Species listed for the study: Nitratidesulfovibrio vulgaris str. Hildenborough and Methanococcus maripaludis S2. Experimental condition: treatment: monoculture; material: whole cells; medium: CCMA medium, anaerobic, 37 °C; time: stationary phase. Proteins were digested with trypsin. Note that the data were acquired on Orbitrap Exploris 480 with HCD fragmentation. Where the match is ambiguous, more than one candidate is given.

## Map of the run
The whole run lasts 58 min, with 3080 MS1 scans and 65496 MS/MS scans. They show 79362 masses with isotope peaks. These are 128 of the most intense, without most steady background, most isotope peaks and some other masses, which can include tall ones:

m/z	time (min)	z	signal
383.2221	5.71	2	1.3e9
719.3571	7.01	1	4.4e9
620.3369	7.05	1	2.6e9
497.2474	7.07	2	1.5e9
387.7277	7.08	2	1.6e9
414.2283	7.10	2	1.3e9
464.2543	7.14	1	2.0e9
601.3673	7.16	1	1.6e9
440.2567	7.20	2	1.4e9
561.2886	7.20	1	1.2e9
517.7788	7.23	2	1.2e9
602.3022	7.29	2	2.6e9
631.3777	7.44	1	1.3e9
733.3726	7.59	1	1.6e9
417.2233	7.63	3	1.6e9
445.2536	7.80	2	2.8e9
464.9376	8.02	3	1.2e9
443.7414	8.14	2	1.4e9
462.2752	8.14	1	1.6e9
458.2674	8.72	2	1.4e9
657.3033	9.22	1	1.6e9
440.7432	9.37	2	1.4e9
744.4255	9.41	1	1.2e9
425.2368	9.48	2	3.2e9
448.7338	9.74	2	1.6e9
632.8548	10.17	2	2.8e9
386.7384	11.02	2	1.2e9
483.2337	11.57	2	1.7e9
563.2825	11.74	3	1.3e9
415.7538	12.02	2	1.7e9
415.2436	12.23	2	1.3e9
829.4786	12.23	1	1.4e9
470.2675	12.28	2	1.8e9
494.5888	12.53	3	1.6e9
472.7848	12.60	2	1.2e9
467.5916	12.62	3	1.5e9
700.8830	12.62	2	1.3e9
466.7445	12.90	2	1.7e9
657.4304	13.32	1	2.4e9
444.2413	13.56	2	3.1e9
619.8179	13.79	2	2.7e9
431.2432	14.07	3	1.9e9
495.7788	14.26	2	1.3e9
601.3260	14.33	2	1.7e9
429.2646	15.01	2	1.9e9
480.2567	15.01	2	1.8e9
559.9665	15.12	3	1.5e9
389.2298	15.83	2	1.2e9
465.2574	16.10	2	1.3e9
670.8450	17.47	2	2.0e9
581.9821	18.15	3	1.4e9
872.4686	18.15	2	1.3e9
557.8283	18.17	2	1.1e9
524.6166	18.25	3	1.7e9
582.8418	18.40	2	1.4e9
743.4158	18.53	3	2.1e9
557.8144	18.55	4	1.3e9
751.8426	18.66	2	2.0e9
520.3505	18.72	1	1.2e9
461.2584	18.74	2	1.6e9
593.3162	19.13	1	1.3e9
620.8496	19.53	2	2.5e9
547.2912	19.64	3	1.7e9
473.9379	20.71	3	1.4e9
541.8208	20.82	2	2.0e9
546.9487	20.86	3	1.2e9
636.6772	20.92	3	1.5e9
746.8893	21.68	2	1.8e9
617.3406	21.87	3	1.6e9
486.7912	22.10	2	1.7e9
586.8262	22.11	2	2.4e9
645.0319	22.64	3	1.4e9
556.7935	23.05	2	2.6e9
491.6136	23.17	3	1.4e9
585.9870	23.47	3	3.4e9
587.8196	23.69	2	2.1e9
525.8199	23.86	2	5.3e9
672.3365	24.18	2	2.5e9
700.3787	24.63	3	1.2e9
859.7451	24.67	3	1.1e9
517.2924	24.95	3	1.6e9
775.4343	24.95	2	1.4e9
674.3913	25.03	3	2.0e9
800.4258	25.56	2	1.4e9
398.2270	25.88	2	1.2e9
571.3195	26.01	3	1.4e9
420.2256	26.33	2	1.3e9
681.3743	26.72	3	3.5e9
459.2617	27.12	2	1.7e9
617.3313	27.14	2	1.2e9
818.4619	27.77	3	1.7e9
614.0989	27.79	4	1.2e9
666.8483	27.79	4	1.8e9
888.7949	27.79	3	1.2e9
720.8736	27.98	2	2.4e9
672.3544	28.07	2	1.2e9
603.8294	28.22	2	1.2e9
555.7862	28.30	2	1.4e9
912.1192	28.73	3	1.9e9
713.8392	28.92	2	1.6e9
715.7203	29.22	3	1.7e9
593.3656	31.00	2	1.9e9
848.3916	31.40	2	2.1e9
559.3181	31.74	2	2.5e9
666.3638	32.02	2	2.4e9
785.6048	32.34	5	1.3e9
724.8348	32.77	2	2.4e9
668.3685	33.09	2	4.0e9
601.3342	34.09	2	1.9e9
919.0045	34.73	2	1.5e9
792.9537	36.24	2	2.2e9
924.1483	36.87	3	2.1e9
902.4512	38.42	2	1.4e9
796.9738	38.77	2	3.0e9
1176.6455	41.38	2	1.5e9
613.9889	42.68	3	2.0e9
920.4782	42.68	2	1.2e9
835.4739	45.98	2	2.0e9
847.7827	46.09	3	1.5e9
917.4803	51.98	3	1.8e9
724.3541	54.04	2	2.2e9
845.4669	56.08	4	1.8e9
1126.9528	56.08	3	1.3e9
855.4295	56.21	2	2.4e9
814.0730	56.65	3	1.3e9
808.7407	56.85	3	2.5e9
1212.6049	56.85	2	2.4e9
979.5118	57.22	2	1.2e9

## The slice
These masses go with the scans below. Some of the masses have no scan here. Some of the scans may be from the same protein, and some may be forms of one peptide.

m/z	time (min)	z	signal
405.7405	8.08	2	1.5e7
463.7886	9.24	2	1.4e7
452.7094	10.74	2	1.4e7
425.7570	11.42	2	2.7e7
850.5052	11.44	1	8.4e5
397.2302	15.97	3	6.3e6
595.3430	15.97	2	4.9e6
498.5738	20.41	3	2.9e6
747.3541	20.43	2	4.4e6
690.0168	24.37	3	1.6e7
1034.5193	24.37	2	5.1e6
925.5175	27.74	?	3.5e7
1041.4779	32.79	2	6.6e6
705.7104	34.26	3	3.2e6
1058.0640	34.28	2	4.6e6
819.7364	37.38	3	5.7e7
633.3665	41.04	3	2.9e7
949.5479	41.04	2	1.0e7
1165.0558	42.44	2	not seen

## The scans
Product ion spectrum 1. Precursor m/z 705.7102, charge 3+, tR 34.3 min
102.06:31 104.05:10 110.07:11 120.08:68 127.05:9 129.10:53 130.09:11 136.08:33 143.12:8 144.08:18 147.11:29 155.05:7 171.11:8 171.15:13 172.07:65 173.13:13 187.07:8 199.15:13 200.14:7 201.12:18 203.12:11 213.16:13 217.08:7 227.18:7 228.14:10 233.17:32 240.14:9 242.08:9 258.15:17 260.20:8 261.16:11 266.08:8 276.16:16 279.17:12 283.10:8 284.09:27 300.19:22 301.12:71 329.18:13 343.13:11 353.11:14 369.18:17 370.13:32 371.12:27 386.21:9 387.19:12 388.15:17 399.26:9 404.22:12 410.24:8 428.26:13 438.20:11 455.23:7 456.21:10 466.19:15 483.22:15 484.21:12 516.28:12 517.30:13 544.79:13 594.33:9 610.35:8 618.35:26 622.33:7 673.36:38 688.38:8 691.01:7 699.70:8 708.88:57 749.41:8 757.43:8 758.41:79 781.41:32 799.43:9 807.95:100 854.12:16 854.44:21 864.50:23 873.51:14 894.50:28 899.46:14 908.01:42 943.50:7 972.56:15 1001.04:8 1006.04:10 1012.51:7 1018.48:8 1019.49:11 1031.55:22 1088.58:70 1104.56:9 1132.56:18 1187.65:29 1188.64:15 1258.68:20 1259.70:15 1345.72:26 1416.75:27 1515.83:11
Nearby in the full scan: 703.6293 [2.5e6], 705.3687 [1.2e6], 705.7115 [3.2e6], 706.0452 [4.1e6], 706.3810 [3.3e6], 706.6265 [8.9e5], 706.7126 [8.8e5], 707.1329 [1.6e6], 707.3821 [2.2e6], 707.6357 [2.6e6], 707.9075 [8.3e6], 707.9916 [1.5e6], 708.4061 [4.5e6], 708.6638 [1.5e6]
Explained peaks: imm E = 102.06; imm H = 110.07; y_1-H2O = 129.10; y_1-NH3 = 130.09; imm Y = 136.08; VA-CO internal = 143.12; a_2 = 144.08; y_1 = 147.11; b_2-NH3 = 155.05; VA internal = 171.11; VV-CO internal = 171.15; b_2 = 172.07; SI-CO internal = 173.13; GE internal = 187.07; VV internal = 199.15; SI internal = 201.12; IV internal = 213.16; ES internal = 217.08; AVG internal = 228.14; y_2-H2O = 258.15; y_2 = 276.16; b_3-H2O = 283.10; b_3-NH3 = 284.09; SIV internal = 300.19; b_3 = 301.12; VASA internal = 329.18; b_4-H2O = 370.13; b_4-NH3 = 371.12; y_3-H2O = 386.21; y_3-NH3 = 387.19; b_4 = 388.15; SIVV internal = 399.26; y_3 = 404.22; b_5-H2O = 483.22; b_5-NH3 = 484.21; y_8++ = 516.28; y_4 = 517.30; y_9++ = 544.79; y_10++ = 594.33; y_5 = 618.35; y_12++ = 673.36; y_13++ = 708.88; y_14-H2O++ = 749.41; y_14++ = 758.41; y_6 = 781.41; y_15-NH3++ = 799.43; y_15++ = 807.95; y_16++ = 864.50; y_7 = 894.50; y_17++ = 908.01; y_19++ = 1001.04; y_8 = 1031.55; y_9 = 1088.58; y_10 = 1187.65; y_11 = 1258.68; y_12 = 1345.72; y_13 = 1416.75; y_14 = 1515.83
Interpretation: NGESIVVASAVGHLYTLQEK (confidence 0.99)

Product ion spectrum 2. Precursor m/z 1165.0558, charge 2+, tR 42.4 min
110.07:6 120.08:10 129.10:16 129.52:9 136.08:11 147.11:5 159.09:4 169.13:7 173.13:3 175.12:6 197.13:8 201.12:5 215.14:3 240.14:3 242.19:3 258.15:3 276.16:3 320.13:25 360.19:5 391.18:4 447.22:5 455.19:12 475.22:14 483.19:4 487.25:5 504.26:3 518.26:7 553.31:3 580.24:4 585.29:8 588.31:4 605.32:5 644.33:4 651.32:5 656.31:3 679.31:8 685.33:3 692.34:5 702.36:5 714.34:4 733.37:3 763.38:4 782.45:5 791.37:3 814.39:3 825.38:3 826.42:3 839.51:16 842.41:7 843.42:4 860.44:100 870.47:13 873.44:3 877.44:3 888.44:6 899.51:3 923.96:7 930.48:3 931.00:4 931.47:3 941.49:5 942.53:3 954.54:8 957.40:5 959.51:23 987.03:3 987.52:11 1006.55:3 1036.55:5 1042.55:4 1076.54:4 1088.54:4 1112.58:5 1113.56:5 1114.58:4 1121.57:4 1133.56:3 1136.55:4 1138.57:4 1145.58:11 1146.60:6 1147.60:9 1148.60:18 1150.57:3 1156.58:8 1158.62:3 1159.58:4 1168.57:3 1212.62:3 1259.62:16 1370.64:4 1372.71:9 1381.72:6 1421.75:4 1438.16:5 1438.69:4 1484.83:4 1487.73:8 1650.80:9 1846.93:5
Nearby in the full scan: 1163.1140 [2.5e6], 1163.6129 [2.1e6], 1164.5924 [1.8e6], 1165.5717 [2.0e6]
Explained peaks: imm F = 120.08; y_1-H2O = 129.10; imm Y = 136.08; y_1 = 147.11; imm W = 159.09; PV-CO internal = 169.13; PV internal = 197.13; TL internal = 215.14; y_2-H2O = 258.15; y_2 = 276.16; b_3 = 320.13; YPV internal = 360.19; y_3 = 391.18; a_4 = 455.19; DYPV internal = 475.22; b_4 = 483.19; y_4 = 504.26; b_5 = 580.24; PASTLD internal = 585.29; PVYDI internal = 588.31; y_5 = 605.32; a_6 = 651.32; b_6 = 679.31; y_6 = 692.34; y_7 = 763.38; y_8-NH3 = 843.42; y_8 = 860.44; y_16++ = 923.96; y_9-H2O = 941.49; b_8 = 957.40; y_9 = 959.51; y_10 = 1145.58; y_11 = 1259.62; y_12 = 1372.71; y_13 = 1487.73; y_14 = 1650.80; y_16 = 1846.93
Interpretation: FGDYPVYDINWVPASTLDEK (confidence 0.99)

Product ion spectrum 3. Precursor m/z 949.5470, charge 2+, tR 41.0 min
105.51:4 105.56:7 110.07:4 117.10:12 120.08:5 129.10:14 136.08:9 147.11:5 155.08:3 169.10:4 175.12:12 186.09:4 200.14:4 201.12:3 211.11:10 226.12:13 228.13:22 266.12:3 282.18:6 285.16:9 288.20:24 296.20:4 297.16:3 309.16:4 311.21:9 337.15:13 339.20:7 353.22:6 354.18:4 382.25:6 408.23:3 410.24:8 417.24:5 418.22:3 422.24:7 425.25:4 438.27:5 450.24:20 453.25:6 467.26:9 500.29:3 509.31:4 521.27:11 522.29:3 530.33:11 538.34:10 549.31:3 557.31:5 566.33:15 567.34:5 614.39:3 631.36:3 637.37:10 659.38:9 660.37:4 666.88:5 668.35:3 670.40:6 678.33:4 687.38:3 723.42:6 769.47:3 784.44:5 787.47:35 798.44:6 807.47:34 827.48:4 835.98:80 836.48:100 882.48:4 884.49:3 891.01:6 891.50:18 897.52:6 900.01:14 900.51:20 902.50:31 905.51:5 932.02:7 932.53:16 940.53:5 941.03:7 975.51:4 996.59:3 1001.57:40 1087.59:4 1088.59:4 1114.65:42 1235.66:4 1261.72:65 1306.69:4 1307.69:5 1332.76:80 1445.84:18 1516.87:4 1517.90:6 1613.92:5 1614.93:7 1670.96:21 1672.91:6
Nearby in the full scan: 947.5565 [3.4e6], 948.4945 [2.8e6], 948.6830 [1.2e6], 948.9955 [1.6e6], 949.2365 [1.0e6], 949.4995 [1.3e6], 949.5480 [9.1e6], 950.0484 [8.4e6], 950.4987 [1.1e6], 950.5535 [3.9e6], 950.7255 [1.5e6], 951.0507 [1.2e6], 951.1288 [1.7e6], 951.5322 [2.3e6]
Explained peaks: imm F = 120.08; GP internal = 155.08; PA internal = 169.10; y_1 = 175.12; QG internal = 186.09; a_2 = 200.14; b_2-NH3 = 211.11; GPA internal = 226.12; b_2 = 228.13; PAL internal = 282.18; b_3 = 285.16; y_2 = 288.20; GPAL internal = 339.20; PALA internal = 353.22; QGPA internal = 354.18; y_3 = 417.24; a_5 = 425.25; b_5 = 453.25; PALAF internal = 500.29; y_4 = 530.33; a_6 = 538.34; b_6-NH3 = 549.31; b_6 = 566.33; y_10++ = 631.36; b_7 = 637.37; y_5 = 659.38; y_11++ = 666.88; y_12++ = 723.42; y_6-H2O = 769.47; b_8 = 784.44; y_6 = 787.47; y_14++ = 807.47; y_15++ = 835.98; y_15++ 13C = 836.48; y_7-H2O = 884.49; y_16-H2O++ = 891.01; y_16-NH3++ = 891.50; b_9 = 897.52; y_16++ = 900.01; y_16++ 13C = 900.51; y_7 = 902.50; p-H2O++ = 940.53; p-NH3++ = 941.03; b_10 = 996.59; y_8 = 1001.57; y_9 = 1114.65; y_10 = 1261.72; y_11 = 1332.76; y_12 = 1445.84; y_13 = 1516.87; y_14 = 1613.92; y_14 13C = 1614.93; y_15 = 1670.96
Interpretation: VQGPALAFLVDKELEIR (confidence 0.99)

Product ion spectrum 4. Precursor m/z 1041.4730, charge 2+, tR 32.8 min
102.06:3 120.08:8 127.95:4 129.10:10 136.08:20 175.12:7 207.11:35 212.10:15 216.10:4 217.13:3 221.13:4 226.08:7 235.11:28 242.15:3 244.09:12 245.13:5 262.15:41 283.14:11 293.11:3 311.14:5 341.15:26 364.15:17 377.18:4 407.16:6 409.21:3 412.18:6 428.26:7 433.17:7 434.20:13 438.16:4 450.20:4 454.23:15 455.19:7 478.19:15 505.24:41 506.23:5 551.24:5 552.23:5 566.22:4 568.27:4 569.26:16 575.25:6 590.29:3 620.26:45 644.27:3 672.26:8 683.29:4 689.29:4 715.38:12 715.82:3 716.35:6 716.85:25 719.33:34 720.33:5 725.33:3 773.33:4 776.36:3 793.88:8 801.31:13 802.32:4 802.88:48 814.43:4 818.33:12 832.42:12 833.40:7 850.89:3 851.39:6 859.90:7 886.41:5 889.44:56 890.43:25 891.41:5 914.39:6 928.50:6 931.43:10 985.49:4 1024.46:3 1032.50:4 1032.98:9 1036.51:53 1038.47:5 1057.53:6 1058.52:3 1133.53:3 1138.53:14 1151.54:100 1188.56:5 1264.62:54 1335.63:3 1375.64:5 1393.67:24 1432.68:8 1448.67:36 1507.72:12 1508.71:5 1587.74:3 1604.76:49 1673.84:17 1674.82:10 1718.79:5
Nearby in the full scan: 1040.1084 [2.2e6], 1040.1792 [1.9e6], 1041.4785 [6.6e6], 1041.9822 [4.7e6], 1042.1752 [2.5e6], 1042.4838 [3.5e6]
Explained peaks: imm E = 102.06; imm F = 120.08; imm Y = 136.08; y_1 = 175.12; a_2 = 207.11; NP internal = 212.10; EN-CO internal = 216.10; EN-H2O internal = 226.08; b_2 = 235.11; EN internal = 244.09; y_2-NH3 = 245.13; y_2 = 262.15; YE internal = 293.11; ENP internal = 341.15; b_3 = 364.15; y_3 = 377.18; YEN internal = 407.16; y_4 = 434.20; a_4 = 450.20; PNEI internal = 454.23; ENPN internal = 455.19; b_4 = 478.19; y_5 = 505.24; PNEID internal = 569.26; b_5 = 575.25; y_6 = 620.26; b_6-NH3 = 672.26; b_6 = 689.29; y_7 = 719.33; y_15-H2O++ = 793.88; b_7-NH3 = 801.31; y_15++ = 802.88; b_7 = 818.33; y_8 = 832.42; y_16-NH3++ = 851.39; y_16++ = 859.90; y_9 = 889.44; b_8-NH3 = 914.39; y_10 = 1036.51; y_11-H2O = 1133.53; y_11 = 1151.54; y_12 = 1264.62; y_13-H2O = 1375.64; y_13 = 1393.67; y_15-NH3 = 1587.74; y_15 = 1604.76
Interpretation: AYENPNEIDFGLVDAGDSR (confidence 0.99)

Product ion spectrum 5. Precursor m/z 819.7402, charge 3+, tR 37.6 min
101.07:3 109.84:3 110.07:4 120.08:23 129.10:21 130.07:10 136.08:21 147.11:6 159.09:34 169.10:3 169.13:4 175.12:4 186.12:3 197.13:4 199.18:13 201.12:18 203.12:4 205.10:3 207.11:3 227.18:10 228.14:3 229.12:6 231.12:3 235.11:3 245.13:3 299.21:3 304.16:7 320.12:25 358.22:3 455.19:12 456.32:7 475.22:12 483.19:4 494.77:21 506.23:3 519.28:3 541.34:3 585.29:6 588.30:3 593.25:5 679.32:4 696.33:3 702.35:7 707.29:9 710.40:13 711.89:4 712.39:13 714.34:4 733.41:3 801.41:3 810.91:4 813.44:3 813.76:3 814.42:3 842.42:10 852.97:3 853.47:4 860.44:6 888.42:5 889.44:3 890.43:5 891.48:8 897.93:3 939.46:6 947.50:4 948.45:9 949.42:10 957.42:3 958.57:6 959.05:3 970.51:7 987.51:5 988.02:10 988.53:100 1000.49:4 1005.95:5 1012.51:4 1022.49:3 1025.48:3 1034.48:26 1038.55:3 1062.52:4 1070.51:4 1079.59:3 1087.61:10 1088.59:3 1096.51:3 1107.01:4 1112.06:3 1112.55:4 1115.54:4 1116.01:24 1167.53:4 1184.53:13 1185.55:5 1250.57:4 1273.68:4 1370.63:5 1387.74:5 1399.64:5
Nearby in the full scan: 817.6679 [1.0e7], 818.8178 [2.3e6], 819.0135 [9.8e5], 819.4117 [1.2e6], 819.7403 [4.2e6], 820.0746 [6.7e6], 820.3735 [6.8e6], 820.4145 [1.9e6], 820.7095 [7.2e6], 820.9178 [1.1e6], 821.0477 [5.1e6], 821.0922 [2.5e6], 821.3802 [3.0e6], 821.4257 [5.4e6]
Relative to scan 2, this peptide measures about 128.10 Da heavier. Shared peaks include scan 2's b_3, b_4, b_6 and y_1. Shifted by that mass: that scan's y_3 to 519.28 (y_4 here), y_5 to 733.41 (y_6 here), y_7 to 891.48 (y_8 here), y_8 to 988.53 (y_9 here), y_9 to 1087.61 (y_10 here).
Explained peaks: imm F = 120.08; y_1-H2O = 129.10; imm Y = 136.08; y_1 = 147.11; imm W = 159.09; b_2 = 205.10; b_3 = 320.12; a_4 = 455.19; DYPV internal = 475.22; b_4 = 483.19; y_9++ = 494.77; YDIN internal = 506.23; y_4 = 519.28; PASTLD internal = 585.29; PVYDI internal = 588.30; b_6 = 679.32; PVYDIN internal = 702.35; y_6 = 733.41; y_8 = 891.48; y_9-H2O = 970.51; y_17++ = 988.02; y_9 = 988.53; y_10 = 1087.61; b_10 = 1184.53; y_11 = 1273.68; b_11 = 1370.63; y_12 = 1387.74
Interpretation: FGDYPVYDINWVPASTLDEKK (confidence 0.99)

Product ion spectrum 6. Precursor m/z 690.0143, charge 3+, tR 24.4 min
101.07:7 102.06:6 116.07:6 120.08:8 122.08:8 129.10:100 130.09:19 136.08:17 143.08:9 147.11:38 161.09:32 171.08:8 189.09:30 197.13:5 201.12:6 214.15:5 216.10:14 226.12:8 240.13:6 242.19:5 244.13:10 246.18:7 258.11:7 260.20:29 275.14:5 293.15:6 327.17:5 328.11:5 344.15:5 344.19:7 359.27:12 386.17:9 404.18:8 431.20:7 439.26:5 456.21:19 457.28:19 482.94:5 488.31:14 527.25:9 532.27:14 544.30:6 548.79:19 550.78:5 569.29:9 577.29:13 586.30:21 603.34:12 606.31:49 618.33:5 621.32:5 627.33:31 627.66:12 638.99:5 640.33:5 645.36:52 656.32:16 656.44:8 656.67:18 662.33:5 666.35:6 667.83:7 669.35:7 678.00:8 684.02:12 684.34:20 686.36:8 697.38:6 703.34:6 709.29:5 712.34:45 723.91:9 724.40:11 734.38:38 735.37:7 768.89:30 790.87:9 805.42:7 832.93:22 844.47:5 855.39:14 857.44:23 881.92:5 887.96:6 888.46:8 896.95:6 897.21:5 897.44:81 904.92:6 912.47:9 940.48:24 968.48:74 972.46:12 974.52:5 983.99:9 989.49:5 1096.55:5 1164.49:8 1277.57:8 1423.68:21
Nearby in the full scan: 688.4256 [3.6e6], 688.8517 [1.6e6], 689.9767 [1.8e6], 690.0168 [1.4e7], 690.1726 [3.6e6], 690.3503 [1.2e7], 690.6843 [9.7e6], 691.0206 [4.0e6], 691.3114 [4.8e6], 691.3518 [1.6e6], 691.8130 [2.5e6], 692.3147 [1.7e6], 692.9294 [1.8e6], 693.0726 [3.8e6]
Explained peaks: imm Q = 101.07; imm E = 102.06; y_1-H2O = 129.10; y_1-NH3 = 130.09; imm Y = 136.08; y_1 = 147.11; a_2 = 161.09; b_2-H2O = 171.08; b_2 = 189.09; SQ internal = 216.10; y_2-H2O = 242.19; DK internal = 244.13; b_3-H2O = 258.11; y_2 = 260.20; DEV internal = 344.15; SQK internal = 344.19; y_3 = 359.27; b_4-H2O = 386.17; b_4 = 404.18; PDDK internal = 456.21; SQKL internal = 457.28; y_4 = 488.31; PDDKA internal = 527.25; b_5 = 532.27; y_9++ = 548.79; b_10++ = 550.78; b_11-H2O++ = 577.29; b_11++ = 586.30; y_5 = 603.34; y_10++ = 606.31; b_6 = 645.36; b_12++ = 667.83; p-H2O+++ = 684.02; p-NH3+++ = 684.34; y_12-H2O++ = 703.34; y_12++ = 712.34; b_7-H2O = 724.40; y_6 = 734.38; y_13++ = 768.89; b_14++ = 790.87; y_14++ = 832.93; b_15++ = 855.39; b_8 = 857.44; y_15-H2O++ = 887.96; y_15-NH3++ = 888.46; y_15++ = 896.95; y_7 = 897.44; b_16++ = 904.92; y_16++ = 940.48; y_8 = 968.48; b_9 = 972.46; y_17++ = 983.99; y_12 = 1423.68
Interpretation: TSSQKLPDDKAYMDEVLK (confidence 0.99)

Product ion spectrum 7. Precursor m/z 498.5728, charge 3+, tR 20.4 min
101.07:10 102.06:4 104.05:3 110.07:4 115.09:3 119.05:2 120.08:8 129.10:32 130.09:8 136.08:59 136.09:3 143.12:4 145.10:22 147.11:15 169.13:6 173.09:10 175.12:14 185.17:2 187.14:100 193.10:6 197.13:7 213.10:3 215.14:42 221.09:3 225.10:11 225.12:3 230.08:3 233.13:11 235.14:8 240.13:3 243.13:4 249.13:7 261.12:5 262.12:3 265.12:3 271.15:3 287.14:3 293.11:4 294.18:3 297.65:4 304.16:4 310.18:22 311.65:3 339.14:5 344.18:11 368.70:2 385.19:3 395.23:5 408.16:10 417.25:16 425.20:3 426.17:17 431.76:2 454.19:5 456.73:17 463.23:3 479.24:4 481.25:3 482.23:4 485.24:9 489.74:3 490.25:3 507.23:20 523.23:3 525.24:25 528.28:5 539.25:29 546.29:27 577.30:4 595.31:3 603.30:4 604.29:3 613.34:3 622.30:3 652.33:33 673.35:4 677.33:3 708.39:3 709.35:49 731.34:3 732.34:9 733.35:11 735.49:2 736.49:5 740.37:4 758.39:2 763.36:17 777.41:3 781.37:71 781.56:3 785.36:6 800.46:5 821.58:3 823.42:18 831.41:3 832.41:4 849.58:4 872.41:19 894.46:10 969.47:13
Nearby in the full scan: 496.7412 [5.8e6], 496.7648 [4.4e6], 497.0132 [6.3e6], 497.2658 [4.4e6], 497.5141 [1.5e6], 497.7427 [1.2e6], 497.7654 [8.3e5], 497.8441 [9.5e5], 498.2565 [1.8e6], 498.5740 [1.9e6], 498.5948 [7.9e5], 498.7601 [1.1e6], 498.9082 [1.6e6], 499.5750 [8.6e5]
Explained peaks: imm E = 102.06; imm H = 110.07; imm Y = 136.08; y_1 = 175.12; b_2 = 225.10; y_2-NH3 = 287.14; y_2 = 304.16; b_6++ = 311.65; b_3 = 339.14; b_4-H2O = 408.16; y_3 = 417.25; b_4 = 426.17; y_7++ = 485.24; b_5-H2O = 507.23; b_5 = 525.24; y_4-H2O = 528.28; b_9++ = 539.25; y_4 = 546.29; b_6-H2O = 604.29; b_6 = 622.30; y_5 = 709.35; b_7 = 785.36; y_6 = 872.41; y_7 = 969.47
Interpretation: SHNSVPYYELER (confidence 0.99)
Probable second peptide in the scan: TLELGGDYK/2 at m/z 498.26, with y_1 = 147.11; b_2 = 215.14; y_2 = 310.18; b_3 = 344.18; y_3 = 425.20; y_4 = 482.23; y_6 = 652.33; y_7 = 781.37; y_8 = 894.46

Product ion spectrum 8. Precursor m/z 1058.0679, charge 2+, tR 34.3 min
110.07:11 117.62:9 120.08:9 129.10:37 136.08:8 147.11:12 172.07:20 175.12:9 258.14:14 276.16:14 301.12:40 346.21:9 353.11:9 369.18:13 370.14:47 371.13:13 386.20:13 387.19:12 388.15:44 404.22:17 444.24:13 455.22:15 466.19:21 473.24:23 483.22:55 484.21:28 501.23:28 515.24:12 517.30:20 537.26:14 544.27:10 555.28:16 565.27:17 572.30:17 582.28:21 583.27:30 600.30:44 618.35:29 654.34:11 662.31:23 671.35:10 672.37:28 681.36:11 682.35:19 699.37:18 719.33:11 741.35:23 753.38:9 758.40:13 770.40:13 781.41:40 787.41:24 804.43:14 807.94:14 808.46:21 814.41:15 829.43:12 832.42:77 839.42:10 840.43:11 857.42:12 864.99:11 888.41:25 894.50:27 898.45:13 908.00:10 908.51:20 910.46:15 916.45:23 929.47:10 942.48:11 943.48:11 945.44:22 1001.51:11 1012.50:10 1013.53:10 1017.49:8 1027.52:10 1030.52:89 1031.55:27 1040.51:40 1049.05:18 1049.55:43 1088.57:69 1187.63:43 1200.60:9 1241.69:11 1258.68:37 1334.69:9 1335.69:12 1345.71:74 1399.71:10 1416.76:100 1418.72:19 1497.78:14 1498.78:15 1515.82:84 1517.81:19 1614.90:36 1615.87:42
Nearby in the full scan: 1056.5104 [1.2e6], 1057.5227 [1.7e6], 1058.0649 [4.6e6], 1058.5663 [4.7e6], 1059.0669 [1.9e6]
Same neutral mass as scan 1, at another charge and at about the same time. The peaks in common include scan 1's y_10, y_11, y_12, y_13, y_14, y_14++, y_15++ and y_17++.
Explained peaks: imm H = 110.07; y_1-H2O = 129.10; imm Y = 136.08; y_1 = 147.11; b_2 = 172.07; y_2-H2O = 258.14; y_2 = 276.16; b_3 = 301.12; b_4-H2O = 370.14; b_4-NH3 = 371.13; y_3-H2O = 386.20; y_3-NH3 = 387.19; b_4 = 388.15; y_3 = 404.22; a_5 = 473.24; b_5-H2O = 483.22; b_5-NH3 = 484.21; b_5 = 501.23; y_4 = 517.30; a_6 = 572.30; b_6-H2O = 582.28; b_6-NH3 = 583.27; b_6 = 600.30; y_5 = 618.35; b_7-H2O = 681.36; b_7-NH3 = 682.35; b_7 = 699.37; b_8-NH3 = 753.38; y_14++ = 758.40; b_8 = 770.40; y_6 = 781.41; y_15++ = 807.94; b_9-H2O = 839.42; b_9-NH3 = 840.43; b_9 = 857.42; y_7 = 894.50; y_17++ = 908.00; y_17++ 13C = 908.51; b_10-H2O = 910.46; y_8-H2O = 1013.53; b_11 = 1027.52; y_8 = 1031.55; p-H2O++ = 1049.05; p-NH3++ = 1049.55; y_9 = 1088.57; y_10 = 1187.63; y_11 = 1258.68; b_14 = 1334.69; b_14 13C = 1335.69; y_12 = 1345.71; y_13-NH3 = 1399.71; y_13 = 1416.76; b_15 = 1497.78; y_14-NH3 = 1498.78; y_14 = 1515.82; y_15 = 1614.90
Interpretation: NGESIVVASAVGHLYTLQEK (confidence 0.99)

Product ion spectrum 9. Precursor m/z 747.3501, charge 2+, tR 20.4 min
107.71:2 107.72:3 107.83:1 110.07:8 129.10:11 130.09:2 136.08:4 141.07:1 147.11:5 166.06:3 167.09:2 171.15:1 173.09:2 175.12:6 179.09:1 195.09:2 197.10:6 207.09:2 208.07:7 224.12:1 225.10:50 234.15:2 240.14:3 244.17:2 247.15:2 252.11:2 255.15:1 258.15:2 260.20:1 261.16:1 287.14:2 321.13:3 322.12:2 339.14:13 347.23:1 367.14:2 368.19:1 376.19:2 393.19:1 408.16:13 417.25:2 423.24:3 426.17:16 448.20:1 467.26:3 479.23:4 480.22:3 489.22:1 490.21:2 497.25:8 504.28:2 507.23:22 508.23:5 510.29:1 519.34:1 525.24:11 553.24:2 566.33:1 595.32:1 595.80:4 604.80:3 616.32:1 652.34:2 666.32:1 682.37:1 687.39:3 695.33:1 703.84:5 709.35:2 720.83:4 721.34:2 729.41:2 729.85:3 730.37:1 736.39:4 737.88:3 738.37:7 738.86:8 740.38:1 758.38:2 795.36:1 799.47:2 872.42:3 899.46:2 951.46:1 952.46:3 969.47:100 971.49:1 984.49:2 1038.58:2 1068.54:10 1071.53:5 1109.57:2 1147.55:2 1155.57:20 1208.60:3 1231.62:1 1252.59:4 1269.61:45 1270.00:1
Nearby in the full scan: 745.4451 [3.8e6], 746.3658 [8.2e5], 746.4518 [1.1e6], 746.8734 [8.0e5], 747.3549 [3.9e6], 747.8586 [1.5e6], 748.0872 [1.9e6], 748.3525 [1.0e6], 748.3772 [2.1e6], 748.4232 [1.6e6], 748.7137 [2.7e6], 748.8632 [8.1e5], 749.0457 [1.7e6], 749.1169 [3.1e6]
The same neutral mass as scan 7, at another charge and at about the same time. Recurring here: scan 7's b_3, b_4, b_5, y_1, y_3, y_5, y_6 and y_7.
Explained peaks: imm H = 110.07; imm Y = 136.08; y_1 = 175.12; a_2 = 197.10; b_2-H2O = 207.09; HN-CO internal = 224.12; b_2 = 225.10; HN internal = 252.11; y_2-NH3 = 287.14; b_3-H2O = 321.13; b_3-NH3 = 322.12; b_3 = 339.14; b_4-H2O = 408.16; y_3 = 417.25; b_4 = 426.17; a_5 = 497.25; b_5-H2O = 507.23; b_5 = 525.24; PYYEL internal = 666.32; y_11-NH3++ = 695.33; y_11++ = 703.84; y_5 = 709.35; PYYELE internal = 795.36; y_6 = 872.42; y_7-H2O = 951.46; y_7 = 969.47; y_8 = 1068.54; y_9 = 1155.57; y_10-NH3 = 1252.59; y_10 = 1269.61
Interpretation: SHNSVPYYELER (confidence 0.90)

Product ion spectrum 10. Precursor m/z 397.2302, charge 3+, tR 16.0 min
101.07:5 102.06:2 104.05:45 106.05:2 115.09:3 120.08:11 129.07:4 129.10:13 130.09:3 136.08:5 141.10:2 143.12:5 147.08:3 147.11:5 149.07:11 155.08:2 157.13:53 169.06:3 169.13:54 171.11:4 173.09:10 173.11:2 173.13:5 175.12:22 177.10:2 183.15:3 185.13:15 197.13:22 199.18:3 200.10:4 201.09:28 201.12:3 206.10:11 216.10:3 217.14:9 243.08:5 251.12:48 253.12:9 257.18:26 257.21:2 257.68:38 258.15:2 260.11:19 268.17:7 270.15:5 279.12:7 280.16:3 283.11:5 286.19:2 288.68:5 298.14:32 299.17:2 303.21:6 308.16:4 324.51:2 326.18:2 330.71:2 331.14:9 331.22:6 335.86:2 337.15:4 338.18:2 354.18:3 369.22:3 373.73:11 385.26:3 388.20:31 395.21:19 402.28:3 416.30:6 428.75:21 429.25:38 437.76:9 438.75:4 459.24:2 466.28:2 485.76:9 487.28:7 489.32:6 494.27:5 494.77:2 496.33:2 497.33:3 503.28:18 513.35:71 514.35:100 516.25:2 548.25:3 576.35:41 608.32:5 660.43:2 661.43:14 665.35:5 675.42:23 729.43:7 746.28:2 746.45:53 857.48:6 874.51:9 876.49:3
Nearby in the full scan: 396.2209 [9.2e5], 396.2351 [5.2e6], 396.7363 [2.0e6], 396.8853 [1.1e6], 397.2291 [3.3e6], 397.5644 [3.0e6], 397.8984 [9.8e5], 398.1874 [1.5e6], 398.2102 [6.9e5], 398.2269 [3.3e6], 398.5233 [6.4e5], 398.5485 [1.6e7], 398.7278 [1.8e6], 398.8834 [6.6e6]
Explained peaks: imm Q = 101.07; imm M = 104.05; a_2 = 157.13; y_1 = 175.12; b_2 = 185.13; y_5-NH3++ = 280.16; y_2-NH3 = 286.19; y_5++ = 288.68; QAV internal = 299.17; y_2 = 303.21; MQA internal = 331.14; y_9+++ = 335.86; y_7++ = 373.73; y_3-NH3 = 385.26; y_3 = 402.28; y_8-H2O++ = 428.75; y_8-NH3++ = 429.25; y_8++ = 437.76; y_4 = 489.32; y_9-H2O++ = 494.27; y_9-NH3++ = 494.77; y_9++ = 503.28; y_5 = 576.35; y_6 = 675.42; y_7-NH3 = 729.43; y_7 = 746.45; y_8-NH3 = 857.48; y_8 = 874.51
Interpretation: ALMQAVSSVKR (confidence 0.99)

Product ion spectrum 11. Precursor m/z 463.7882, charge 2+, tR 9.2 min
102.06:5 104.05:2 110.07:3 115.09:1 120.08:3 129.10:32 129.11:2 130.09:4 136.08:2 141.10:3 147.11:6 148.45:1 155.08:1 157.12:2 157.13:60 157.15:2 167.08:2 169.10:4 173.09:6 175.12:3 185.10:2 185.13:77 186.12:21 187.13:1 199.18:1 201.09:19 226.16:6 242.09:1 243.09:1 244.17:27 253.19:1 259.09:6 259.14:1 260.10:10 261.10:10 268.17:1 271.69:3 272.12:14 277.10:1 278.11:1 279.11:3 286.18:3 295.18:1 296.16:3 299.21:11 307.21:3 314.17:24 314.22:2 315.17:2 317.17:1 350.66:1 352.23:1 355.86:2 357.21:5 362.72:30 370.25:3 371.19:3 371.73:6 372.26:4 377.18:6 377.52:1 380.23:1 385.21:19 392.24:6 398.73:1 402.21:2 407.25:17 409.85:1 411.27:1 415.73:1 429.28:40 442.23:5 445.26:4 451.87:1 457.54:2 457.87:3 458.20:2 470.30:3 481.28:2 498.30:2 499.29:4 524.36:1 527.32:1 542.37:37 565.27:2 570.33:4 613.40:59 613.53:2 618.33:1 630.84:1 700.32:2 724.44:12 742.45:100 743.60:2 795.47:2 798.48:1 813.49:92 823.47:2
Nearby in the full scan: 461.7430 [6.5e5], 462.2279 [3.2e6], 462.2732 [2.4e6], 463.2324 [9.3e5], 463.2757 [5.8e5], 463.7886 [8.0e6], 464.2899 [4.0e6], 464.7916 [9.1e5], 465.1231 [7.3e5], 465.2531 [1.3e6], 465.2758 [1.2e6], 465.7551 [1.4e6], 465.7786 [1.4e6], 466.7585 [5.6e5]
Explained peaks: imm E = 102.06; y_1-H2O = 129.10; y_1-NH3 = 130.09; y_1 = 147.11; a_2 = 157.13; AE-CO internal = 173.09; b_2 = 185.13; GK internal = 186.12; AE internal = 201.09; y_2-H2O = 226.16; y_2 = 244.17; y_5++ = 271.69; AEA internal = 272.12; a_3 = 286.18; b_3-H2O = 296.16; LGK internal = 299.21; y_6++ = 307.21; b_3 = 314.17; a_4 = 357.21; y_7-H2O++ = 362.72; ALGK internal = 370.25; EALG internal = 371.19; y_7++ = 371.73; y_3 = 372.26; b_4 = 385.21; y_8-NH3++ = 398.73; y_8++ = 407.25; y_4-H2O = 411.27; y_4 = 429.28; a_5 = 470.30; b_5 = 498.30; y_5 = 542.37; y_6 = 613.40; y_7-H2O = 724.44; y_7 = 742.45; y_8-H2O = 795.47; y_8 = 813.49
Interpretation: IAEALGKPK (confidence 0.99)

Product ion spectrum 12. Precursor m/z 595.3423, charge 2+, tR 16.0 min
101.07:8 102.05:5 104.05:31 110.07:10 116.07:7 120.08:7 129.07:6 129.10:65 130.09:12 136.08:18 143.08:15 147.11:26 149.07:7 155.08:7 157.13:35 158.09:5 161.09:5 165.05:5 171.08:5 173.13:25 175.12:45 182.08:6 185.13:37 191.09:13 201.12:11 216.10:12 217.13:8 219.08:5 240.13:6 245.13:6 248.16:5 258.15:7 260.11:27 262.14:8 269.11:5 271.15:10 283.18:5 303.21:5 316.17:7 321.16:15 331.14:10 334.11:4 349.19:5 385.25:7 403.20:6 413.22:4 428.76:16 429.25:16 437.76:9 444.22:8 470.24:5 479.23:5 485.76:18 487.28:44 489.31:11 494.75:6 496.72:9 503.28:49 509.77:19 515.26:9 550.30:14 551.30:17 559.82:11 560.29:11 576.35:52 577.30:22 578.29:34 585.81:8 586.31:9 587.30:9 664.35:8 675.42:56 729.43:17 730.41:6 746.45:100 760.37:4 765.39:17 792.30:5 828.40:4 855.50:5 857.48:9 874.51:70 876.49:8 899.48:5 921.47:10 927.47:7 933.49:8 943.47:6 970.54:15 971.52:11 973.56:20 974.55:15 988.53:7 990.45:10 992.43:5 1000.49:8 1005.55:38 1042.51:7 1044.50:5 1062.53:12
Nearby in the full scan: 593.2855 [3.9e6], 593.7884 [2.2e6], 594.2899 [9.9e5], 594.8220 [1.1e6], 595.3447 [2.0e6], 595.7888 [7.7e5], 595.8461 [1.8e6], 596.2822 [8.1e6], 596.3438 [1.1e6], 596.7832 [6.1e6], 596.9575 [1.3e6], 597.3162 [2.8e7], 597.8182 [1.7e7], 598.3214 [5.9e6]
The same neutral mass as scan 10, in a different charge state and at about the same time. Recurring here: that scan's y_2, y_4, y_5, y_6, y_7, y_8, y_8++ and y_9++.
Explained peaks: imm Q = 101.07; imm M = 104.05; a_2 = 157.13; y_1-NH3 = 158.09; y_1 = 175.12; b_2 = 185.13; AVS-H2O internal = 240.13; AVS internal = 258.15; MQ internal = 260.11; y_2 = 303.21; b_3 = 316.17; MQA internal = 331.14; y_3-NH3 = 385.25; y_8-H2O++ = 428.76; y_8-NH3++ = 429.25; y_8++ = 437.76; b_4 = 444.22; y_4 = 489.31; y_9++ = 503.28; b_5 = 515.26; y_10++ = 559.82; y_5 = 576.35; y_6 = 675.42; y_7-NH3 = 729.43; y_7 = 746.45; y_8-NH3 = 857.48; y_8 = 874.51; y_9-NH3 = 988.53; y_9 = 1005.55
Interpretation: ALMQAVSSVKR (confidence 0.99)

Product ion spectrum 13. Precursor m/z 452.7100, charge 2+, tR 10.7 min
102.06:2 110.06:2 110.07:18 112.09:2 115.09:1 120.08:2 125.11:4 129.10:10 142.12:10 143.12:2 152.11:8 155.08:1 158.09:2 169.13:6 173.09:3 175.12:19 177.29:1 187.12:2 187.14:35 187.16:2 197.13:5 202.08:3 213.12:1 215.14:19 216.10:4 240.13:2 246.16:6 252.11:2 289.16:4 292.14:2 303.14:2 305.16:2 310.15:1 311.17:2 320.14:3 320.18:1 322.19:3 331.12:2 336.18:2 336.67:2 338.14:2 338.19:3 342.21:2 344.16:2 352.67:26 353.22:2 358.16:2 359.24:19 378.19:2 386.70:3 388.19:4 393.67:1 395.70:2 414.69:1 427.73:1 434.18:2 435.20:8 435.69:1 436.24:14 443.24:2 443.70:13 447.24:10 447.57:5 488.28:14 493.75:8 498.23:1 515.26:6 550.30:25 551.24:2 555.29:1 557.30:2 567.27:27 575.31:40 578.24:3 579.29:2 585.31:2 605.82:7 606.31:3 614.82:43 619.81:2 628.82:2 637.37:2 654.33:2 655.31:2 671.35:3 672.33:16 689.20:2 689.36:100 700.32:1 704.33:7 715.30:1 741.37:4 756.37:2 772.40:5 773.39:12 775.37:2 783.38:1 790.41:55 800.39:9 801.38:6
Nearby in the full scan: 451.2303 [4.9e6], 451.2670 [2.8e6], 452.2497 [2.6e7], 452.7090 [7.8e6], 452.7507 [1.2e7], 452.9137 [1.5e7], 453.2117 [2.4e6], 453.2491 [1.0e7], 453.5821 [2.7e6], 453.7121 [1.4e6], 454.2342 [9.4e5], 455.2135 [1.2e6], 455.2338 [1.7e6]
Explained peaks: a_1 = 102.06; imm H = 110.07; imm R-NH3 = 112.09; imm F = 120.08; y_1-NH3 = 158.09; a_2 = 173.09; y_1 = 175.12; y_2-NH3 = 305.16; a_3 = 310.15; b_3-H2O = 320.14; y_2 = 322.19; b_3 = 338.14; y_5-NH3++ = 344.16; y_5++ = 352.67; y_6++ = 388.19; b_4-H2O = 434.18; p-H2O++ = 443.70; y_4 = 567.27; y_5 = 704.33; y_6 = 775.37
Interpretation: EAHNMFR (confidence 0.60) / another sequence or form (confidence 0.40)
Probable second peptide in the scan: LTNSELAR/2 at m/z 452.25, with b_2 = 215.14; y_2 = 246.16; y_3 = 359.24; y_4 = 488.28; y_5 = 575.31; y_6 = 689.36; y_7 = 790.41

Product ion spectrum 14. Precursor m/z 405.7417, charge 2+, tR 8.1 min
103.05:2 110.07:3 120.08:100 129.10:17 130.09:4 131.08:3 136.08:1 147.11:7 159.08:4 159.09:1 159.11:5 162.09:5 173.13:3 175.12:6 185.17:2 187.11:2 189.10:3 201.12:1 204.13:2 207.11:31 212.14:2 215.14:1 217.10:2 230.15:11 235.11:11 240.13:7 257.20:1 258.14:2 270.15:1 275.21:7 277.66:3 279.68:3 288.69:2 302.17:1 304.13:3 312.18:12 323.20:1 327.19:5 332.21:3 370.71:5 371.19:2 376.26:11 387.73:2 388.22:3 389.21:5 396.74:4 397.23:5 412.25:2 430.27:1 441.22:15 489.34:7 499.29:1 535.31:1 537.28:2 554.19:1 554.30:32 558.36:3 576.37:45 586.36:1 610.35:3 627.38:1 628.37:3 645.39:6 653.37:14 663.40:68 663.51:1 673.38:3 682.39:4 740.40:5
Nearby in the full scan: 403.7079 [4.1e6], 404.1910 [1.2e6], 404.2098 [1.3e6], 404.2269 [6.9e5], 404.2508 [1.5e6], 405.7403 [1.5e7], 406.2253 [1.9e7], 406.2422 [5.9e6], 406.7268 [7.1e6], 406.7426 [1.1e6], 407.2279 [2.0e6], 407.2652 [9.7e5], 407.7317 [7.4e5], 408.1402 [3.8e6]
Explained peaks: imm F = 120.08; y_1-H2O = 129.10; y_1-NH3 = 130.09; y_1 = 147.11; SL-CO internal = 173.13; SL internal = 201.12; a_2 = 207.11; TK-H2O internal = 212.14; LT internal = 215.14; b_2-H2O = 217.10; TK internal = 230.15; b_2 = 235.11; y_2-H2O = 257.20; y_2 = 275.21; y_5-H2O++ = 279.68; y_5++ = 288.69; b_3-H2O = 304.13; y_6-H2O++ = 323.20; y_6++ = 332.21; y_3 = 376.26; SSLT internal = 389.21; p-H2O++ = 396.74; SLTK internal = 430.27; y_4 = 489.34; y_5-H2O = 558.36; y_5 = 576.37; y_6-H2O = 645.39; y_6 = 663.40
Interpretation: FSSLTKK (confidence 0.98)
Probable second peptide in the scan: ASVLEHR/2 at m/z 406.23, with b_2 = 159.08; y_1 = 175.12; b_3 = 258.14; y_2 = 312.18; y_3 = 441.22; y_4 = 554.30; y_5 = 653.37; y_6 = 740.40

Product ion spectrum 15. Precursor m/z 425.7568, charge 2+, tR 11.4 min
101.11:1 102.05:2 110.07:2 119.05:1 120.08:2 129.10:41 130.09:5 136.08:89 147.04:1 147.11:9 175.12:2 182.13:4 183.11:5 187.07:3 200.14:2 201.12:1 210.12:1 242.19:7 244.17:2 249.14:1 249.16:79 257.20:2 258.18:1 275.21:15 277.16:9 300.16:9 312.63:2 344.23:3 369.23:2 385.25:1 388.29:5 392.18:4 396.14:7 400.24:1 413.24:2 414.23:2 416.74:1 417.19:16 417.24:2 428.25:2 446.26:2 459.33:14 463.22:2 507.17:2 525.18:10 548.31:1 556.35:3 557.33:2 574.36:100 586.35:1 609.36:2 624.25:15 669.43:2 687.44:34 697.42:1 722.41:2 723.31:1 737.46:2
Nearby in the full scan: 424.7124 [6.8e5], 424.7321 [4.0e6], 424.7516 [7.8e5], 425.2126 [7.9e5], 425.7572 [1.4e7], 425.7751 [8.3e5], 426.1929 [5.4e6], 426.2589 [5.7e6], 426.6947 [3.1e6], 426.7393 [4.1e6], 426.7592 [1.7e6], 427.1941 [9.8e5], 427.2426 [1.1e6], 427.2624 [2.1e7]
Explained peaks: imm K = 101.11; y_1-H2O = 129.10; y_1-NH3 = 130.09; imm Y = 136.08; y_1 = 147.11; DA internal = 187.07; LK internal = 242.19; a_2 = 249.16; y_2-H2O = 257.20; y_2-NH3 = 258.18; y_2 = 275.21; b_2 = 277.16; IDA internal = 300.16; y_6++ = 344.23; y_3 = 388.29; b_3 = 392.18; IDAL internal = 413.24; p-NH3++ = 417.24; DALK internal = 428.25; y_4 = 459.33; b_4 = 463.22; y_5-H2O = 556.35; y_5-NH3 = 557.33; y_5 = 574.36; y_6-H2O = 669.43; y_6 = 687.44
Interpretation: YIDALKK (confidence 0.99)

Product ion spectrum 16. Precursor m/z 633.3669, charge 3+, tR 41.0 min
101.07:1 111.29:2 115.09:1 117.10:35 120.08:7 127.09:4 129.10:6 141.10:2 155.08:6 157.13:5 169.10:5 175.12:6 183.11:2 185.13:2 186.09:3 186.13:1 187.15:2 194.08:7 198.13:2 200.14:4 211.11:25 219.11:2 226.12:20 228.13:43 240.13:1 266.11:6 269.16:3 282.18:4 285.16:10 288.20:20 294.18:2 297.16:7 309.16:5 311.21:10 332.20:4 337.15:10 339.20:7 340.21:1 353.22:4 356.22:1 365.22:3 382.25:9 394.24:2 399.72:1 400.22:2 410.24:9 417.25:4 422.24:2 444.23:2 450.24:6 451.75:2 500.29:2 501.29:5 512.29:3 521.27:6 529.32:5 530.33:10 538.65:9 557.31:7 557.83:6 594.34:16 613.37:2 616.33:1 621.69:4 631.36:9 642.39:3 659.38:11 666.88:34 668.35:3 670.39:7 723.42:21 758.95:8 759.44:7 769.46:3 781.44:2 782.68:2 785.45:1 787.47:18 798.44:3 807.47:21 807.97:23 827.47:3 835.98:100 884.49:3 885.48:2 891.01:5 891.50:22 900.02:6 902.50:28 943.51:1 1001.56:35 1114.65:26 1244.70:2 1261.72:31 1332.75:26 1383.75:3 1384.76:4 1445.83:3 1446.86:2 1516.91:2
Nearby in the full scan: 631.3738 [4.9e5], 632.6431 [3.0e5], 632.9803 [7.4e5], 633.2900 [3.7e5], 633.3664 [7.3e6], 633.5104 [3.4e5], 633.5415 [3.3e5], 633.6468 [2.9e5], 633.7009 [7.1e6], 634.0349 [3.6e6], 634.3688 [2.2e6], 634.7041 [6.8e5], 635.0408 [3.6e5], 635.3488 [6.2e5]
Same neutral mass as scan 3, at another charge and at about the same time. Recurring here: scan 3's y_10++, y_11, y_11++, y_12, y_12++, y_14++, y_15++ and y_16++.
Explained peaks: imm Q = 101.07; imm F = 120.08; GP-CO internal = 127.09; PA-CO internal = 141.10; GP internal = 155.08; AL-CO internal = 157.13; PA internal = 169.10; y_1 = 175.12; AL internal = 185.13; QG internal = 186.09; a_2 = 200.14; b_2-NH3 = 211.11; AF internal = 219.11; GPA internal = 226.12; b_2 = 228.13; PAL internal = 282.18; b_3 = 285.16; y_2 = 288.20; LAF internal = 332.20; GPAL internal = 339.20; PALA internal = 353.22; y_6++ = 394.24; y_3-NH3 = 400.22; y_3 = 417.25; y_7++ = 451.75; PALAF internal = 500.29; y_8++ = 501.29; y_4 = 530.33; y_14+++ = 538.65; y_9++ = 557.83; PALAFL internal = 613.37; y_10++ = 631.36; y_5 = 659.38; y_11++ = 666.88; y_12++ = 723.42; y_13++ = 758.95; y_6-H2O = 769.46; y_6 = 787.47; y_14++ = 807.47; y_14++ 13C = 807.97; y_15-NH3++ = 827.47; y_15++ = 835.98; y_7-H2O = 884.49; y_7-NH3 = 885.48; y_16-H2O++ = 891.01; y_16-NH3++ = 891.50; y_16++ = 900.02; y_7 = 902.50; y_8 = 1001.56; y_9 = 1114.65; y_10-NH3 = 1244.70; y_10 = 1261.72; y_11 = 1332.75; y_12 = 1445.83
Interpretation: VQGPALAFLVDKELEIR (confidence 0.99)

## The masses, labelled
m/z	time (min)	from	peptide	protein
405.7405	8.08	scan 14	FSSLTKK	topA
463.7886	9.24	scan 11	IAEALGKPK	topA
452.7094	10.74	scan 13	EAHNMFR (uncertain)	topA, if the peptide is right
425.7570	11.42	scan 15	YIDALKK	topA
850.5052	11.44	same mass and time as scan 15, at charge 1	YIDALKK	topA
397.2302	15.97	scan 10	ALMQAVSSVKR	topA
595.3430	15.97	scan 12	ALMQAVSSVKR	topA
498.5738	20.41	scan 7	SHNSVPYYELER	topA
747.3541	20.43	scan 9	SHNSVPYYELER	topA
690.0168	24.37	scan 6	TSSQKLPDDKAYMDEVLK	topA
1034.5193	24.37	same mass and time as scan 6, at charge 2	TSSQKLPDDKAYMDEVLK	topA
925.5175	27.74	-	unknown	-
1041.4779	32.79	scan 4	AYENPNEIDFGLVDAGDSR	topA
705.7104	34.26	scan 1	NGESIVVASAVGHLYTLQEK	topA
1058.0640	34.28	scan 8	NGESIVVASAVGHLYTLQEK	topA
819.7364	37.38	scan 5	FGDYPVYDINWVPASTLDEKK	topA
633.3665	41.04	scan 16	VQGPALAFLVDKELEIR	topA
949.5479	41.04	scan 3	VQGPALAFLVDKELEIR	topA
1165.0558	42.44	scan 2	FGDYPVYDINWVPASTLDEK	topA

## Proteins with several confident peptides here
- Scans 1, 2, 3, 4, 5, 6, 7, 8, 9, 10, 11, 12, 14, 15 and 16: 11 peptides of DNA topoisomerase 1 (topA, Q6LYN4). These scans cover residues 16-24, 27-58, 63-83, 88-94, 134-140, 145-163, 177-187, 196-212 and 314-331 of its 823 residues. Scan 13 may belong here too.